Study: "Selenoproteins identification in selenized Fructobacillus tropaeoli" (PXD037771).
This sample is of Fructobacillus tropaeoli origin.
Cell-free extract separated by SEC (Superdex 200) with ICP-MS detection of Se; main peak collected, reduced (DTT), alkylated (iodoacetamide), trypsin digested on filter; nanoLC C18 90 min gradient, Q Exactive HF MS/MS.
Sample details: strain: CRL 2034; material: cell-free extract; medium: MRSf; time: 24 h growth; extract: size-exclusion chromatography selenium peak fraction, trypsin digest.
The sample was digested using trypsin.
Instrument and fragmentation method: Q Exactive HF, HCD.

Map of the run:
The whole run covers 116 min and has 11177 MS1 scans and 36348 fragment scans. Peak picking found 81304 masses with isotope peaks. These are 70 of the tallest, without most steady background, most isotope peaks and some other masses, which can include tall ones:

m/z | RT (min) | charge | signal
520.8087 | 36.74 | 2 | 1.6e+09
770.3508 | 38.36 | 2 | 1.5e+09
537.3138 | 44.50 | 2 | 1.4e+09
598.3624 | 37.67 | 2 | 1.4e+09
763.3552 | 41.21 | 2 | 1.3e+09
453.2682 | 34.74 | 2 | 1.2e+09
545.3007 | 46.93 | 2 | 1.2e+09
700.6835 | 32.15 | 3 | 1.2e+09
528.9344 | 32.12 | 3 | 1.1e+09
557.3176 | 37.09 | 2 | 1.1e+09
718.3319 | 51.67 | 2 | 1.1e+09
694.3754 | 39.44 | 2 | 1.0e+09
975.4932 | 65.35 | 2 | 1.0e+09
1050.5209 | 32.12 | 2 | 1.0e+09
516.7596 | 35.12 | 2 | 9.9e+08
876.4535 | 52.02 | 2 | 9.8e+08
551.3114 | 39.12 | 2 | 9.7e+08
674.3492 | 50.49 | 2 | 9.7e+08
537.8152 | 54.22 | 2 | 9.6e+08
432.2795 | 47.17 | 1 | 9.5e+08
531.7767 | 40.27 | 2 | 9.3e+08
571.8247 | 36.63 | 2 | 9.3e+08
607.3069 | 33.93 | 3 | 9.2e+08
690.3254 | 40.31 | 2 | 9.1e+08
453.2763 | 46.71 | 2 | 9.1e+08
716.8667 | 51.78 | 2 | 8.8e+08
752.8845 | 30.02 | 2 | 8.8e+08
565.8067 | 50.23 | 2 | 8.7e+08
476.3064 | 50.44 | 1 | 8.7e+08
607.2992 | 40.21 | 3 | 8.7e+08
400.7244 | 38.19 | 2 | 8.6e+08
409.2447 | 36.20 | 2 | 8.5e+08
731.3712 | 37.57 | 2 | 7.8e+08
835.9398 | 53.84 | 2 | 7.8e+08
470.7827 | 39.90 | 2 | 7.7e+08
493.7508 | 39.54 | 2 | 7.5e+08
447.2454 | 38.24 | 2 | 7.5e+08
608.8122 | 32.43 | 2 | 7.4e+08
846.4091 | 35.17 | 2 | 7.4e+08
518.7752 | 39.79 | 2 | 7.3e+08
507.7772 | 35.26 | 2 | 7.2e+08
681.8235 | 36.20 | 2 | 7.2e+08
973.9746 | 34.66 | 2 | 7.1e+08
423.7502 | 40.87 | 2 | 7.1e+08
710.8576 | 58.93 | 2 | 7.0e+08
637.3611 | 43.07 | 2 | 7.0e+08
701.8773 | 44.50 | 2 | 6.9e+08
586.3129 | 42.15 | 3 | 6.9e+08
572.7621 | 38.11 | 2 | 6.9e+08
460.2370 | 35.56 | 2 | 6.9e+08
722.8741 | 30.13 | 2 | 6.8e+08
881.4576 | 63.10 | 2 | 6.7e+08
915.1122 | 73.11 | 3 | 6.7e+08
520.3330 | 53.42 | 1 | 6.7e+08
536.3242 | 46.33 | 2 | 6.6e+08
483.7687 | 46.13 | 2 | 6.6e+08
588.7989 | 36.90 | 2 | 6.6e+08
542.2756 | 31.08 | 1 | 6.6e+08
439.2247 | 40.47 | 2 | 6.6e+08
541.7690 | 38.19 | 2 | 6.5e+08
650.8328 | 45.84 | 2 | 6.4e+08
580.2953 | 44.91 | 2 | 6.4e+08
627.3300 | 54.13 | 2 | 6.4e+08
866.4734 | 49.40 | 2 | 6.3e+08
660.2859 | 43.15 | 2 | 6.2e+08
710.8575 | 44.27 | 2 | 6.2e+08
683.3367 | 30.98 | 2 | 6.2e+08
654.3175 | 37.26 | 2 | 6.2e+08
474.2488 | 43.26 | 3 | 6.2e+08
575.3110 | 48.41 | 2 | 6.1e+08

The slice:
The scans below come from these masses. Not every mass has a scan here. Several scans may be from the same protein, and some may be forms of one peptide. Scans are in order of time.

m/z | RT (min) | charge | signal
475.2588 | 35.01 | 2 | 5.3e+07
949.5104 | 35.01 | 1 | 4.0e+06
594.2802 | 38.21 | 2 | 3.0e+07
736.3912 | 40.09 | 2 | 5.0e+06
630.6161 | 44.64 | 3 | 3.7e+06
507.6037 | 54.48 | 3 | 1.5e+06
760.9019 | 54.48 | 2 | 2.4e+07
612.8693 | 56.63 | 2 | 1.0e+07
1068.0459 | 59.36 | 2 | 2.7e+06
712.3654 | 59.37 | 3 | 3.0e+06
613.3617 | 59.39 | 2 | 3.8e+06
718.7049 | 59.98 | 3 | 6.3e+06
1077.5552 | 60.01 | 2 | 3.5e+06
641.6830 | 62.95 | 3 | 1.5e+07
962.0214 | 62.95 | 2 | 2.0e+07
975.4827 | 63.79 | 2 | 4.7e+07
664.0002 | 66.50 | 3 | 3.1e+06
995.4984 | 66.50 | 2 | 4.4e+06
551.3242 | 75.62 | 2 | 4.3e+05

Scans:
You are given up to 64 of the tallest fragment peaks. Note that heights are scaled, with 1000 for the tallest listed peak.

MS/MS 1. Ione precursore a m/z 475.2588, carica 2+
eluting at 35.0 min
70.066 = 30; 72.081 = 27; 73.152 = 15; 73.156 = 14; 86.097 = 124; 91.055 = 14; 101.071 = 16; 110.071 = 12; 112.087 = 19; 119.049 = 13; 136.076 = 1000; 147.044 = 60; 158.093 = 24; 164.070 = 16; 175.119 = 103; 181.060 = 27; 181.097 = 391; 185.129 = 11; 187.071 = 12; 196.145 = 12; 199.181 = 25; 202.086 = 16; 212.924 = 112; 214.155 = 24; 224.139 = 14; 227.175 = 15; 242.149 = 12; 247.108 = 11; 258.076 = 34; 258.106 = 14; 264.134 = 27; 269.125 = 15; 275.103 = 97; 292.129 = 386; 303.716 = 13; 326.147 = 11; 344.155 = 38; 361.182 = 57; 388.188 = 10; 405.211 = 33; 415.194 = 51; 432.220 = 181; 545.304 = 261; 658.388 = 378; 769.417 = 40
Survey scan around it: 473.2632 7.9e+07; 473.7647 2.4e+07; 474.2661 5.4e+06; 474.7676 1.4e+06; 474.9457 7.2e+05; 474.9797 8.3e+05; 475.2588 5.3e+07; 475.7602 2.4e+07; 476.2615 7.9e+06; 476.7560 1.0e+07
Assignments:
mz,ion
175.12,y1
361.18,y3
432.22,y4
545.30,y5
658.39,y6
292.13,b2
405.21,b3
158.09,y1-NH3
344.16,y3-NH3
415.19,y4-NH3
769.42,y7-NH3
275.10,b2-NH3
388.19,b3-NH3
264.13,a2
185.13,internal IA
187.07,internal GE
199.18,internal II-CO
214.16,internal QI-CO
227.18,internal II
242.15,internal QI
258.11,internal AGE
86.10,imm(L/I)
101.07,imm(Q)
112.09,imm(R-NH3)
136.08,imm(Y)
Best match: YQIIAGER (99%)
Source protein: Chromosome segregation DNA-binding protein (FTRO_0120090, A0A3F3HI76)

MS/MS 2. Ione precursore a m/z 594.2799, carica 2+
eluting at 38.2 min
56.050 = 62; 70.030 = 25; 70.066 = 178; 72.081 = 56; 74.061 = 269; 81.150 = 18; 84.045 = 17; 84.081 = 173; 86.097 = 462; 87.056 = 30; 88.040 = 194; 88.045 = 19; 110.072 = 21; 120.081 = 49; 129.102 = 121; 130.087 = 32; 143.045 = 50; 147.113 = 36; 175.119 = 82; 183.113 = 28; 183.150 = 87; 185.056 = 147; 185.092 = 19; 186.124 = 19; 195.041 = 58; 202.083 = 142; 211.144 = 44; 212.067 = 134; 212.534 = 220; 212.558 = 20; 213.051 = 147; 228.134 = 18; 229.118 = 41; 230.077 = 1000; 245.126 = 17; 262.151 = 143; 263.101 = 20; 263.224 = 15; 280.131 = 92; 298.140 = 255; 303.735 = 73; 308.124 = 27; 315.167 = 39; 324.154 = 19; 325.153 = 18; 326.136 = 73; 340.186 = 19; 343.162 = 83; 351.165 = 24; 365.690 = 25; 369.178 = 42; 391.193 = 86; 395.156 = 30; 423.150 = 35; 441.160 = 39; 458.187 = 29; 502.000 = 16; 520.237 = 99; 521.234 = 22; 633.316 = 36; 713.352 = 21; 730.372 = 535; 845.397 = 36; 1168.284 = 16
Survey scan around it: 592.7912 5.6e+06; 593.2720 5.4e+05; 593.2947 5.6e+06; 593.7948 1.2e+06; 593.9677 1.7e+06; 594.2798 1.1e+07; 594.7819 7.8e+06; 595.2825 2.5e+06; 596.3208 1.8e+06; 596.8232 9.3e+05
Assignments:
mz,ion
175.12,y1
262.15,y2
391.19,y3
520.24,y4
633.32,y5
730.37,y6
365.69,y6²⁺
845.40,y7
230.08,b2
343.16,b3
458.19,b4
245.13,y2-NH3
713.35,y6-NH3
212.07,b2-H2O
213.05,b2-NH3
325.15,b3-H2O
326.14,b3-NH3
441.16,b4-NH3
88.04,a1
202.08,a2
315.17,a3
183.15,internal PI-CO
211.14,internal PI
228.13,internal NL
229.12,internal LD
340.19,internal PIE
70.07,imm(P)
84.05,imm(E-H2O)
86.10,imm(L/I)
87.06,imm(N)
Best match: DNLDPIEESR (99%)
Source protein: Chromosome segregation DNA-binding protein (FTRO_0120090, A0A3F3HI76)

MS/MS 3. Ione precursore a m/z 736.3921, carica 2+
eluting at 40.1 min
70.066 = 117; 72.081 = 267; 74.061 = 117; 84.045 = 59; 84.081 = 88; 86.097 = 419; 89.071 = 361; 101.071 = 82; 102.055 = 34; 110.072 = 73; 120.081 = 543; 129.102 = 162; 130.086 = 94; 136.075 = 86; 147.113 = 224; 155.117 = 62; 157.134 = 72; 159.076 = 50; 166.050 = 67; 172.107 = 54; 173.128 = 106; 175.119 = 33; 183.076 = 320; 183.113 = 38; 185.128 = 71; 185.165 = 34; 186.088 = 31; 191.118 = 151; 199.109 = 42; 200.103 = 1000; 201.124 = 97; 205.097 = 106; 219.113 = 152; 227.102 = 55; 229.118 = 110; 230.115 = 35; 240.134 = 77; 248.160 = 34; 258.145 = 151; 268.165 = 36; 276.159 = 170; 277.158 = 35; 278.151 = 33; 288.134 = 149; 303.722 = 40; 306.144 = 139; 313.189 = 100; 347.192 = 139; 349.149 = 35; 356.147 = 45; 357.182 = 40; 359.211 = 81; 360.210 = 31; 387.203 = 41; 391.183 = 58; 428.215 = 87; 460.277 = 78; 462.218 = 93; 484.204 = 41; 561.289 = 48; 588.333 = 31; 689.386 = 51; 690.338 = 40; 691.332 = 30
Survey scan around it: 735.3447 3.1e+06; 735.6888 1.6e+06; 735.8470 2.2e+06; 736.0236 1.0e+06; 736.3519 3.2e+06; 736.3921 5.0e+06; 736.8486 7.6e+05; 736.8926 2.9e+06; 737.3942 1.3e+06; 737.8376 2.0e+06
Assignments:
mz,ion
147.11,y1
276.16,y2
347.19,y3
460.28,y4
588.33,y5
689.39,y6
200.10,b2
313.19,b3
428.22,b4
129.10,y1-H2O
130.09,y1-NH3
258.15,y2-H2O
183.08,b2-NH3
172.11,a2
74.06,imm(T)
84.05,imm(E-H2O)
84.08,imm(K-NH3)
86.10,imm(L/I)
101.07,imm(Q)
102.06,imm(E)
Best match: AQLDLNQTQLAEK (99%)
Source protein: Chromosome segregation DNA-binding protein (FTRO_0120090, A0A3F3HI76)

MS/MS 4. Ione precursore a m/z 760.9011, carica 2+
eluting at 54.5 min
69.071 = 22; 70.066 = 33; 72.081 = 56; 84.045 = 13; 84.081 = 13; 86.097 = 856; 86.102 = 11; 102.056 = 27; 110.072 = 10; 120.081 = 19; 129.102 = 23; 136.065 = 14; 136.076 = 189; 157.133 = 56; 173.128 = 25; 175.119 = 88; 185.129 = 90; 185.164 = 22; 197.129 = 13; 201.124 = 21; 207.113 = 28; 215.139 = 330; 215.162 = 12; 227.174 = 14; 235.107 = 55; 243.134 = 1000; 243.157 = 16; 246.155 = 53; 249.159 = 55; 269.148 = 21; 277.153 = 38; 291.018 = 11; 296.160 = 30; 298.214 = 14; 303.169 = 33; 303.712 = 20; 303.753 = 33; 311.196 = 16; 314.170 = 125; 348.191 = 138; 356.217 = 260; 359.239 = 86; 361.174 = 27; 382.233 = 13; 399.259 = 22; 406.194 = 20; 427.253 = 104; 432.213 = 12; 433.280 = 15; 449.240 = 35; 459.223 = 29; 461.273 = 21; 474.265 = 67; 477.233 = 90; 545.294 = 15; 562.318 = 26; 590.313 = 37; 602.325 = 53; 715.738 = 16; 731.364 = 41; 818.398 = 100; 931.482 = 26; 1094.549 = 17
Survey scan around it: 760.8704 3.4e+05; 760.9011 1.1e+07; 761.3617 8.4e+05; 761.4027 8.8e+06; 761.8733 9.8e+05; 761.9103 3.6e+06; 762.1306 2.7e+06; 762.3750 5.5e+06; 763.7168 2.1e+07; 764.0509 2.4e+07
Assignments:
mz,ion
175.12,y1
246.16,y2
359.24,y3
474.27,y4
602.33,y5
731.36,y6
818.40,y7
931.48,y8
1094.55,y9
243.13,b2
356.22,b3
427.25,b4
590.31,b5
215.14,a2
399.26,a4
562.32,a5
157.13,internal IA-CO
173.13,internal LS-CO
185.13,internal IA
201.12,internal LS
207.11,internal AY-CO
235.11,internal AY
249.16,internal YL-CO
277.15,internal YL
296.16,internal EIA-H2O
314.17,internal EIA
348.19,internal IAY
461.27,internal IAYL
477.23,internal EIAY
84.05,imm(E-H2O)
86.10,imm(L/I)
102.06,imm(E)
136.08,imm(Y)
Best match: IEIAYLSEQDLAR (99%)
Source protein: Chromosome segregation DNA-binding protein (FTRO_0120090, A0A3F3HI76)

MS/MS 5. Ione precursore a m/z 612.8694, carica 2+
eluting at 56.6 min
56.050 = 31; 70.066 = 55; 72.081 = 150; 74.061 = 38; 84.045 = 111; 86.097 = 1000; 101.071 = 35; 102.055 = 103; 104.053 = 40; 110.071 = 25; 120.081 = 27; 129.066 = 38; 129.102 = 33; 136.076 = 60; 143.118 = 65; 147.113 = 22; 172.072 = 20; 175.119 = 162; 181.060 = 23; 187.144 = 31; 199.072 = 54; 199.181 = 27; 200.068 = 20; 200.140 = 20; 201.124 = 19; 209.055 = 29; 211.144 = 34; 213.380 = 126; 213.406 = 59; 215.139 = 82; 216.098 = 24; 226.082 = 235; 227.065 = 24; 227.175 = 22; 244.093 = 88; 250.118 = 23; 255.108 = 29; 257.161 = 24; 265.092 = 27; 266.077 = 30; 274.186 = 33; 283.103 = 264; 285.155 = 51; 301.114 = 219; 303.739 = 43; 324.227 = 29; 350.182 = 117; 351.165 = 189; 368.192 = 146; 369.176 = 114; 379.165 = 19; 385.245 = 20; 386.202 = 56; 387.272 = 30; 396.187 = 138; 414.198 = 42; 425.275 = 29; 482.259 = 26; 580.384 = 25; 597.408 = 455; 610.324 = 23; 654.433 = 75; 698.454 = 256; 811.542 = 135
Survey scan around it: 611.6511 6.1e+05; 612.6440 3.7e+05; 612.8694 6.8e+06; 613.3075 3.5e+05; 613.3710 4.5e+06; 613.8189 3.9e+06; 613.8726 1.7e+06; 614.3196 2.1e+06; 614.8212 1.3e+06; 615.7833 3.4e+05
Assignments:
mz,ion
175.12,y1
274.19,y2
387.27,y3
597.41,y5
698.45,y6
811.54,y7
244.09,b2
301.11,b3
414.20,b4
257.16,y2-NH3
580.38,y5-NH3
226.08,b2-H2O
227.07,b2-NH3
283.10,b3-H2O
396.19,b4-H2O
610.32,b6-H2O
102.06,a1
216.10,a2
386.20,a4
172.07,internal NG
187.14,internal LT-CO
199.18,internal LL-CO
211.14,internal PI
215.14,internal LT
227.18,internal LL
285.16,internal NGL
324.23,internal PII
385.25,internal GLLT
425.28,internal LLTP
70.07,imm(P)
72.08,imm(V)
74.06,imm(T)
84.05,imm(E-H2O)
86.10,imm(L/I)
Best match: ENGLLTPIIVR (99%)
Source protein: Chromosome segregation DNA-binding protein (FTRO_0120090, A0A3F3HI76)

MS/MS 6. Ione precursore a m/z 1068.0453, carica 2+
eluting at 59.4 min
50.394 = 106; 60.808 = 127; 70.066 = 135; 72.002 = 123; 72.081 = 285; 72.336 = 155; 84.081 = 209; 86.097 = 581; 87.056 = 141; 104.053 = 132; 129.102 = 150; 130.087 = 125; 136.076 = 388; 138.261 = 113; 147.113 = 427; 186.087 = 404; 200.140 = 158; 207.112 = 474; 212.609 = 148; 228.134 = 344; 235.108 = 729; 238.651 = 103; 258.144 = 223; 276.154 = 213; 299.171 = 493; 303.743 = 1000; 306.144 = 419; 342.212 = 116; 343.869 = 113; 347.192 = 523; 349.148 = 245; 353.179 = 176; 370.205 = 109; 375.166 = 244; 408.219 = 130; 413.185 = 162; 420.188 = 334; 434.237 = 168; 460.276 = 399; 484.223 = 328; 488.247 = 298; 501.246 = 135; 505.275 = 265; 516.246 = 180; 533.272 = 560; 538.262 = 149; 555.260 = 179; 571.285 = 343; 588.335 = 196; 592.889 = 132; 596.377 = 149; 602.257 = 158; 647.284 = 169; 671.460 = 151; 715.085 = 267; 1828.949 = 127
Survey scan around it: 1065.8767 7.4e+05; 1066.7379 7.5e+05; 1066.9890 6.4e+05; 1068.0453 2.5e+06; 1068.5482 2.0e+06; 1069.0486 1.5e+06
Relative to scan 3, the neutral mass is about 663.31 Da heavier. The peaks in common include scan 3's y1, y2, y3, y4 and y5.
Assignments:
mz,ion
147.11,y1
276.15,y2
347.19,y3
460.28,y4
588.34,y5
235.11,b2
306.14,b3
420.19,b4
533.27,b5
129.10,y1-H2O
130.09,y1-NH3
258.14,y2-H2O
516.25,b5-NH3
647.28,b6-NH3
207.11,a2
505.28,a5
186.09,internal AN
200.14,internal NL-CO
228.13,internal NL
299.17,internal ANL
349.15,internal YAN
84.08,imm(K-NH3)
86.10,imm(L/I)
87.06,imm(N)
104.05,imm(M)
136.08,imm(Y)
Best match: AYANLMAQLDLNQTQLAEK (99%)
Source protein: Chromosome segregation DNA-binding protein (FTRO_0120090, A0A3F3HI76)

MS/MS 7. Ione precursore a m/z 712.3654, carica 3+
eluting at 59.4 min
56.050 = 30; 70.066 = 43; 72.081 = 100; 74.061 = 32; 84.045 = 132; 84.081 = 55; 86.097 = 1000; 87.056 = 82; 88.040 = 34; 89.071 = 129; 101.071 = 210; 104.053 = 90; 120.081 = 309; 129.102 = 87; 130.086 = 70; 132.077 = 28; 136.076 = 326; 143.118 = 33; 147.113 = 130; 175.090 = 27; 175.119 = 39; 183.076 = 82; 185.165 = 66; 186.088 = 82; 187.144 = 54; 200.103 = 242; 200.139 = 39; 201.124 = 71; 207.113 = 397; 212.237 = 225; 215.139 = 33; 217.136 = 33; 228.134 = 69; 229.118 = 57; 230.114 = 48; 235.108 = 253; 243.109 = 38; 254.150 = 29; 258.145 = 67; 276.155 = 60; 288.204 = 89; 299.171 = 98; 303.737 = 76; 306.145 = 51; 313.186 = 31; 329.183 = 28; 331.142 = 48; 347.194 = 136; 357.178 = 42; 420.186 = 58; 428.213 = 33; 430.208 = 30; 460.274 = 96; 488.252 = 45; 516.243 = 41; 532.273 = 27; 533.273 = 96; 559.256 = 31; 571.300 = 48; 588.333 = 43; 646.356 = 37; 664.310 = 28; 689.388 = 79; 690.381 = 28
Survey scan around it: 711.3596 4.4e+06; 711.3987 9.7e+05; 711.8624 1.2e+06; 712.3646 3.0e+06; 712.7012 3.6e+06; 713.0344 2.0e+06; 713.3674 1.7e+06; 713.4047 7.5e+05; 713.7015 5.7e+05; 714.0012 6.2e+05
Same neutral mass as scan 6, in a different charge state and at about the same time. The peaks in common include scan 6's b3, b4, b5, y1, y2, y3, y4 and y5.
Assignments:
mz,ion
147.11,y1
74.06,y1²⁺
276.16,y2
347.19,y3
460.27,y4
588.33,y5
689.39,y6
235.11,b2
306.15,b3
420.19,b4
533.27,b5
664.31,b6
129.10,y1-H2O
130.09,y1-NH3
258.15,y2-H2O
329.18,y3-H2O
571.30,y5-NH3
516.24,b5-NH3
207.11,a2
186.09,internal AN
200.10,internal AQ
200.14,internal NL-CO
201.12,internal LD-CO
228.13,internal NL
229.12,internal LD
230.11,internal QT
243.11,internal NQ
299.17,internal ANL
313.19,internal AQL
331.14,internal MAQ
357.18,internal QLD
428.21,internal AQLD
430.21,internal ANLM
84.05,imm(E-H2O)
84.08,imm(K-NH3)
86.10,imm(L/I)
87.06,imm(N)
88.04,imm(D)
101.07,imm(Q)
104.05,imm(M)
136.08,imm(Y)
Best match: AYANLMAQLDLNQTQLAEK (99%)
Source protein: Chromosome segregation DNA-binding protein (FTRO_0120090, A0A3F3HI76)

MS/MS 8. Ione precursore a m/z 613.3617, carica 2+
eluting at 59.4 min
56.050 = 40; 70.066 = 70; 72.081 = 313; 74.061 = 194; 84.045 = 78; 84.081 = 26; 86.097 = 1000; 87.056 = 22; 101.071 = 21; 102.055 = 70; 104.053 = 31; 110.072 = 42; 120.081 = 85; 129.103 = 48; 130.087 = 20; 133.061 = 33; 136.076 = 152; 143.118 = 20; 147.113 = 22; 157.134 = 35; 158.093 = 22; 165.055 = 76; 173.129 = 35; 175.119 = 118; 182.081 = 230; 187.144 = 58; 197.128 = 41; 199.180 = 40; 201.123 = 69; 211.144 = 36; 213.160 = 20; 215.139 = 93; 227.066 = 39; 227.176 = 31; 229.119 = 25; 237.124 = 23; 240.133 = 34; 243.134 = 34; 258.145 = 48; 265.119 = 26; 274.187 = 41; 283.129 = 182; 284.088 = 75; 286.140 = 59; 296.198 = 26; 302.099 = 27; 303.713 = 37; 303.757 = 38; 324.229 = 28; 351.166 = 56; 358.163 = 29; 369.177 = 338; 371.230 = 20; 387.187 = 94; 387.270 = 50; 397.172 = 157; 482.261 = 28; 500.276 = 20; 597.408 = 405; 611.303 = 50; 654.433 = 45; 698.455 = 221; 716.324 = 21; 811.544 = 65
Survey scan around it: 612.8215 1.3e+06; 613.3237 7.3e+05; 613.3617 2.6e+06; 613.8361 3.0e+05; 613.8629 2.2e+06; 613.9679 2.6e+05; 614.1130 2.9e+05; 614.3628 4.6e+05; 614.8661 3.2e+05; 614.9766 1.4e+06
Compared with scan 5, this peptide measures about 0.98 Da heavier. Shared peaks include scan 5's y1, y2, y3, y5, y6 and y7. Shifted by that mass: that scan's b3 to 302.10.
Assignments:
mz,ion
175.12,y1
274.19,y2
387.27,y3
597.41,y5
698.46,y6
811.54,y7
302.10,b3
158.09,y1-NH3
227.07,b2-H2O
284.09,b3-H2O
397.17,b4-H2O
611.30,b6-H2O
102.06,a1
187.14,internal LT-CO
197.13,internal LT-H2O
199.18,internal LL-CO
211.14,internal PI
213.16,internal IV
215.14,internal LT
227.18,internal LL
286.14,internal N(deam)GL
324.23,internal PII
70.07,imm(P)
72.08,imm(V)
74.06,imm(T)
84.05,imm(E-H2O)
86.10,imm(L/I)
Best match: EN(deam)GLLTPIIVR (98%)
Source protein: Chromosome segregation DNA-binding protein (FTRO_0120090, A0A3F3HI76)

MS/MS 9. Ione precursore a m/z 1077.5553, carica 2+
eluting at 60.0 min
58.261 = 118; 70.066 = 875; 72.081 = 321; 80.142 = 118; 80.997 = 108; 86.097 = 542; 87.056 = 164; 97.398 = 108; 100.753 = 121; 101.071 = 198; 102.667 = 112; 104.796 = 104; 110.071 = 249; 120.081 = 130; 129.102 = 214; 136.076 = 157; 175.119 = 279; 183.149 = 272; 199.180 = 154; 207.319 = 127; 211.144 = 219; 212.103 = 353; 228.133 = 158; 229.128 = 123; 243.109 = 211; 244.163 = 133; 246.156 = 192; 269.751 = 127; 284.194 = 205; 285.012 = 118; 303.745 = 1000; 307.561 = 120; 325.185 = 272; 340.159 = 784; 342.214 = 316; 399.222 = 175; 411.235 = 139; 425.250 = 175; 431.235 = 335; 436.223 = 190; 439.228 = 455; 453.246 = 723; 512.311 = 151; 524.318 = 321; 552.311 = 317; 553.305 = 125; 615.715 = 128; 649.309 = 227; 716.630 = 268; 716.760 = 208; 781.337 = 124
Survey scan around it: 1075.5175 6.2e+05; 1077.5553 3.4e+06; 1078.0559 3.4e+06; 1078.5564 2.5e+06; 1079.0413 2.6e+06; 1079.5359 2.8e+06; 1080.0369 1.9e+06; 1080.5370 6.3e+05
Assignments:
mz,ion
175.12,y1
246.16,y2
431.24,y4
649.31,y6
211.14,b2
325.19,b3
453.25,b4
552.31,b5
229.13,y2-NH3
436.22,b4-NH3
183.15,a2
425.25,a4
524.32,a5
340.16,internal PNQ
439.23,internal PNQV
70.07,imm(P)
72.08,imm(V)
86.10,imm(L/I)
87.06,imm(N)
101.07,imm(Q)
Best match: LPNQVQDLVQAGELSMGQAR (90%)
Source protein: Chromosome segregation DNA-binding protein (FTRO_0120090, A0A3F3HI76)

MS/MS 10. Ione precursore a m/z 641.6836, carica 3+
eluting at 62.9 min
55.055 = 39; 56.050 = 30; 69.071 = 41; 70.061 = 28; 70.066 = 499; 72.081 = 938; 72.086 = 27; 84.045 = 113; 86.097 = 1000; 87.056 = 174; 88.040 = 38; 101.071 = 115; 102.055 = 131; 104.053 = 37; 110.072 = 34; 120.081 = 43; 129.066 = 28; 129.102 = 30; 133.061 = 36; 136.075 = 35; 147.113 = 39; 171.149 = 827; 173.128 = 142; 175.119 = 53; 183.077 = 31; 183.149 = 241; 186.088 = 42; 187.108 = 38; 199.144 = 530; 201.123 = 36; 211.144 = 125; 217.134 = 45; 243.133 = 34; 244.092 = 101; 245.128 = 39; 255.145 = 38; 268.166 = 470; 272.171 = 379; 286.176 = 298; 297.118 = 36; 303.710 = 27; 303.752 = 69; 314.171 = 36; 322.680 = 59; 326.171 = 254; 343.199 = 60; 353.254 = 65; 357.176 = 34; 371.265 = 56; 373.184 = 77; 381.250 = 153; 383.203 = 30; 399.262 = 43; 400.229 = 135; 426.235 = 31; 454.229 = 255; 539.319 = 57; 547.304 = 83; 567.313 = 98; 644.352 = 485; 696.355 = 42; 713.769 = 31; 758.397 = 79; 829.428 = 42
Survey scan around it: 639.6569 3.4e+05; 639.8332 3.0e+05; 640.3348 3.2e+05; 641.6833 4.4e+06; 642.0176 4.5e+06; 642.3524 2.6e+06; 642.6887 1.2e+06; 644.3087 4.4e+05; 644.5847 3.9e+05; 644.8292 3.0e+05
Assignments:
mz,ion
175.12,y1
272.17,y2
400.23,y3
547.30,y4
644.35,y5
322.68,y5²⁺
758.40,y6
829.43,y7
199.14,b2
286.18,b3
399.26,b4
255.15,y2-NH3
383.20,y3-NH3
314.17,y5-NH3²⁺
268.17,b3-H2O
381.25,b4-H2O
171.15,a2
371.27,a4
173.13,internal SI-CO
183.15,internal IP-CO
186.09,internal AN
187.11,internal VS
201.12,internal SI
211.14,internal IP
217.13,internal PF-CO
243.13,internal IE
244.09,internal DQ
245.13,internal PF
326.17,internal PLD
357.18,internal LDQ
373.18,internal PFQ
454.23,internal PLDQ
567.31,internal PLDQI
696.36,internal PLDQIE
70.07,imm(P)
72.08,imm(V)
84.05,imm(E-H2O)
86.10,imm(L/I)
87.06,imm(N)
88.04,imm(D)
101.07,imm(Q)
102.06,imm(E)
120.08,imm(F)
Best match: VVSIPLDQIEANPFQPR (99%)
Source protein: Chromosome segregation DNA-binding protein (FTRO_0120090, A0A3F3HI76)

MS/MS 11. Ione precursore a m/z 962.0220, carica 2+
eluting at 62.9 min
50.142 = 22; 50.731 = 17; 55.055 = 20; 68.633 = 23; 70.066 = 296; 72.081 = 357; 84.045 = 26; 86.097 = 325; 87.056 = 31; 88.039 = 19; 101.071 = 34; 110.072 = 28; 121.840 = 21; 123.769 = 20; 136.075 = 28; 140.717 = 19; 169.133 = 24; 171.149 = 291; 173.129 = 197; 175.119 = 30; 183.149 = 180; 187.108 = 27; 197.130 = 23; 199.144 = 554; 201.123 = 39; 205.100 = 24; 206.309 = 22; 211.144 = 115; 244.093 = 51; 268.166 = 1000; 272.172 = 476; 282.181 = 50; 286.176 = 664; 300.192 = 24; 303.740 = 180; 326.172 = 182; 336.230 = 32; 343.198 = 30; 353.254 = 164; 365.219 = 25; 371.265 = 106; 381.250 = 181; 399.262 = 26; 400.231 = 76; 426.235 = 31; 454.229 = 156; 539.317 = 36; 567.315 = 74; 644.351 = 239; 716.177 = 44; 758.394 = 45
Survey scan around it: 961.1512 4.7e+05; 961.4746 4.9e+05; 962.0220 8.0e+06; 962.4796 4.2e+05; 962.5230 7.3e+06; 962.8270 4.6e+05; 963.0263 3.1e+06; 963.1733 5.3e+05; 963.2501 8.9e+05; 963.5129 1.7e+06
The same neutral mass as scan 10, in a different charge state and at about the same time. The peaks in common include scan 10's b2, b3, b4, y1, y2, y3, y5 and y6.
Assignments:
mz,ion
175.12,y1
272.17,y2
400.23,y3
644.35,y5
758.39,y6
199.14,b2
286.18,b3
399.26,b4
268.17,b3-H2O
381.25,b4-H2O
171.15,a2
371.27,a4
173.13,internal SI-CO
183.15,internal IP-CO
187.11,internal VS
201.12,internal SI
211.14,internal IP
244.09,internal DQ
282.18,internal VSI-H2O
300.19,internal VSI
326.17,internal PLD
454.23,internal PLDQ
567.32,internal PLDQI
70.07,imm(P)
72.08,imm(V)
84.05,imm(E-H2O)
86.10,imm(L/I)
87.06,imm(N)
88.04,imm(D)
101.07,imm(Q)
Best match: VVSIPLDQIEANPFQPR (99%)
Source protein: Chromosome segregation DNA-binding protein (FTRO_0120090, A0A3F3HI76)

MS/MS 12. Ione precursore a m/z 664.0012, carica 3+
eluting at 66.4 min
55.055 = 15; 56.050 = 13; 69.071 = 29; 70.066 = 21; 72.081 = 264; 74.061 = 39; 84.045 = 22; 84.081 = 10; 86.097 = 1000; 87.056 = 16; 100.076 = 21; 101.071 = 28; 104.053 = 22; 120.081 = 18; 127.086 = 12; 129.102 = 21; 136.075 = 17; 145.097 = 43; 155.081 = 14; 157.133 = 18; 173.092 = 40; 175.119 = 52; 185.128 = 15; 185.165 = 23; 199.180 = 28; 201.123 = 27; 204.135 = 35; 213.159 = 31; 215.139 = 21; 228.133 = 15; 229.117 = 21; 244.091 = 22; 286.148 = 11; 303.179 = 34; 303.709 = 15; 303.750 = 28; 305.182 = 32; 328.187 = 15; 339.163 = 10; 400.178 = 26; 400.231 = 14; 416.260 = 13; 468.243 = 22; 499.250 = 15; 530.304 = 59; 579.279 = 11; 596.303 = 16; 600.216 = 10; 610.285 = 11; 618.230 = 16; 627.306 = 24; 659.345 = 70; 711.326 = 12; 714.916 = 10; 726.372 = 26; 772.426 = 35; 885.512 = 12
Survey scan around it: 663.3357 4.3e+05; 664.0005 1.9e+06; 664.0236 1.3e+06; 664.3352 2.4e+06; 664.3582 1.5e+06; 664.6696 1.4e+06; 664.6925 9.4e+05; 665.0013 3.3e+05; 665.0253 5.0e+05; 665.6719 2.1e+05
Assignments:
mz,ion
175.12,y1
303.18,y2
416.26,y3
530.30,y4
659.35,y5
772.43,y6
885.51,y7
173.09,b2
618.23,b6
286.15,y2-NH3
155.08,b2-H2O
600.22,b6-H2O
145.10,a2
157.13,internal LA-CO
185.13,internal LA
215.14,internal TL
228.13,internal NL
244.09,internal EN
74.06,imm(T)
84.05,imm(E-H2O)
86.10,imm(L/I)
87.06,imm(N)
101.07,imm(Q)
104.05,imm(M)
Best match: ATNDDTMATLALIENLQR (99%)
Source protein: Chromosome segregation DNA-binding protein (FTRO_0120090, A0A3F3HI76)
Probably co-isolated: VGDQVQVIVLDIDQYTGK/3 at m/z 664.02, with y2 204.14, y3 305.18, b4 400.18, y4 468.24, b5 499.25, y5 596.30, b6 627.31, y6 711.33, b7 726.37

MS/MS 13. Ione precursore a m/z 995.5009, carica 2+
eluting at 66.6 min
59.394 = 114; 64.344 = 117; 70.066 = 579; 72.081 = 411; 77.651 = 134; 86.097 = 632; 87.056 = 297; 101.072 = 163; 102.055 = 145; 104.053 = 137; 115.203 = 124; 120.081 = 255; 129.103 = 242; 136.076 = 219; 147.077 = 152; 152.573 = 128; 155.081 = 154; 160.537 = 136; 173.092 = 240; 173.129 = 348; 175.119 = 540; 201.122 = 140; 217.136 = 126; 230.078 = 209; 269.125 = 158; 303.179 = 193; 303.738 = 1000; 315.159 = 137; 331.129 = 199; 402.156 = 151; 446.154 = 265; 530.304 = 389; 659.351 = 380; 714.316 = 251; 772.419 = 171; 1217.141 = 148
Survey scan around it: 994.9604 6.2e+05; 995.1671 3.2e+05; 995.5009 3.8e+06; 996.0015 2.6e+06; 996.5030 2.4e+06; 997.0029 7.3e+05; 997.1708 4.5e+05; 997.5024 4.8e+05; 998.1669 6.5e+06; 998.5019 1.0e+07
The same neutral mass as scan 12, at another charge and at about the same time. The peaks in common include scan 12's b2, y1, y2, y4, y5 and y6.
Assignments:
mz,ion
175.12,y1
303.18,y2
530.30,y4
659.35,y5
772.42,y6
173.09,b2
402.16,b4
155.08,b2-H2O
269.13,b3-H2O
446.15,internal TNDD
86.10,imm(L/I)
87.06,imm(N)
101.07,imm(Q)
102.06,imm(E)
104.05,imm(M)
Best match: ATNDDTMATLALIENLQR (90%)
Source protein: Chromosome segregation DNA-binding protein (FTRO_0120090, A0A3F3HI76)

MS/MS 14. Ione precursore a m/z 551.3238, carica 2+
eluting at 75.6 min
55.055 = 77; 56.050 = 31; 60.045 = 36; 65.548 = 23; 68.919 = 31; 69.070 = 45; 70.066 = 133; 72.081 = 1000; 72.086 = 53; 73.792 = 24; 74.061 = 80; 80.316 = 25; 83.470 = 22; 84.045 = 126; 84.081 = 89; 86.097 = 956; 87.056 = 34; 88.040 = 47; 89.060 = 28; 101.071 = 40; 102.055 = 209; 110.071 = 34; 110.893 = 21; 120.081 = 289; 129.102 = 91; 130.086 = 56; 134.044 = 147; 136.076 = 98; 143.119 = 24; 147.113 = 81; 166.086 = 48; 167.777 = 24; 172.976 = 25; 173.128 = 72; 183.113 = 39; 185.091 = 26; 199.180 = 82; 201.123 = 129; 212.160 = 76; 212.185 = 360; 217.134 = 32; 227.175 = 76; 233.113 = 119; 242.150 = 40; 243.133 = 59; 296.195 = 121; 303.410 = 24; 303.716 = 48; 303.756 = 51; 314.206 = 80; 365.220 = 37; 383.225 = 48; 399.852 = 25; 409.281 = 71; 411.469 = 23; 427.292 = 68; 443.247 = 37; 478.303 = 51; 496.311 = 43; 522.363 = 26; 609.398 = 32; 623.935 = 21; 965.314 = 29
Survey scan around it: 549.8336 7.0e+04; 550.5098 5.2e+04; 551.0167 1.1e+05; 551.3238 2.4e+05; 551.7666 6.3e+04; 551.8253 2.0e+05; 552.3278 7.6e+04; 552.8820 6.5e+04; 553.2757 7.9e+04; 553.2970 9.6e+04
Assignments:
mz,ion
134.04,y1
233.11,y2
227.18,b2
314.21,b3
427.29,b4
296.20,b3-H2O
409.28,b4-H2O
522.36,b5-H2O
609.40,b6-H2O
199.18,a2
173.13,internal LS-CO
183.11,internal LS-H2O
201.12,internal LS
243.13,internal IE
443.25,internal LSIE
60.05,imm(S)
72.08,imm(V)
84.05,imm(E-H2O)
86.10,imm(L/I)
88.04,imm(D)
102.06,imm(E)
Best match: ILSILSIEVD (75%)
Source protein: Chromosome segregation DNA-binding protein (FTRO_0120090, A0A3F3HI76), if the peptide is right

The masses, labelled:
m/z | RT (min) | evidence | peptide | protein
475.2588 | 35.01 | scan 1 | YQIIAGER | Chromosome segregation DNA-binding protein (A0A3F3HI76)
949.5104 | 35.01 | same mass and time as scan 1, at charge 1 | YQIIAGER | Chromosome segregation DNA-binding protein (A0A3F3HI76)
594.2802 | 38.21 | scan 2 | DNLDPIEESR | Chromosome segregation DNA-binding protein (A0A3F3HI76)
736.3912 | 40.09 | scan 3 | AQLDLNQTQLAEK | Chromosome segregation DNA-binding protein (A0A3F3HI76)
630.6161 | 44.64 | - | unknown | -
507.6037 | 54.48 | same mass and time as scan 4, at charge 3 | IEIAYLSEQDLAR | Chromosome segregation DNA-binding protein (A0A3F3HI76)
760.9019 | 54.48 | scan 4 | IEIAYLSEQDLAR | Chromosome segregation DNA-binding protein (A0A3F3HI76)
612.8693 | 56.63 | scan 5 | ENGLLTPIIVR | Chromosome segregation DNA-binding protein (A0A3F3HI76)
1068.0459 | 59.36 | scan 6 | AYANLMAQLDLNQTQLAEK | Chromosome segregation DNA-binding protein (A0A3F3HI76)
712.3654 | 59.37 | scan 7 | AYANLMAQLDLNQTQLAEK | Chromosome segregation DNA-binding protein (A0A3F3HI76)
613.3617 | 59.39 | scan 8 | EN(deam)GLLTPIIVR | Chromosome segregation DNA-binding protein (A0A3F3HI76)
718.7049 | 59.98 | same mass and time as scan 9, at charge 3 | LPNQVQDLVQAGELSMGQAR | Chromosome segregation DNA-binding protein (A0A3F3HI76)
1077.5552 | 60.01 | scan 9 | LPNQVQDLVQAGELSMGQAR | Chromosome segregation DNA-binding protein (A0A3F3HI76)
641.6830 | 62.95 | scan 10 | VVSIPLDQIEANPFQPR | Chromosome segregation DNA-binding protein (A0A3F3HI76)
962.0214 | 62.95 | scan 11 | VVSIPLDQIEANPFQPR | Chromosome segregation DNA-binding protein (A0A3F3HI76)
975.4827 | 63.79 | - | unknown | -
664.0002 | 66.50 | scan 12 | ATNDDTMATLALIENLQR | Chromosome segregation DNA-binding protein (A0A3F3HI76)
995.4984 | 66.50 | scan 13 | ATNDDTMATLALIENLQR | Chromosome segregation DNA-binding protein (A0A3F3HI76)
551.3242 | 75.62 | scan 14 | ILSILSIEVD (uncertain) | Chromosome segregation DNA-binding protein (A0A3F3HI76), if the peptide is right

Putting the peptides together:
- Scans 1, 2, 3, 4, 5, 6, 7, 8, 9, 10, 11, 12 and 13: 9 peptides of Chromosome segregation DNA-binding protein (FTRO_0120090, A0A3F3HI76). These scans cover residues 42-58, 75-85, 91-98, 117-163, 180-199 and 277-289 of its 299 residues. Scan 14 may belong here too.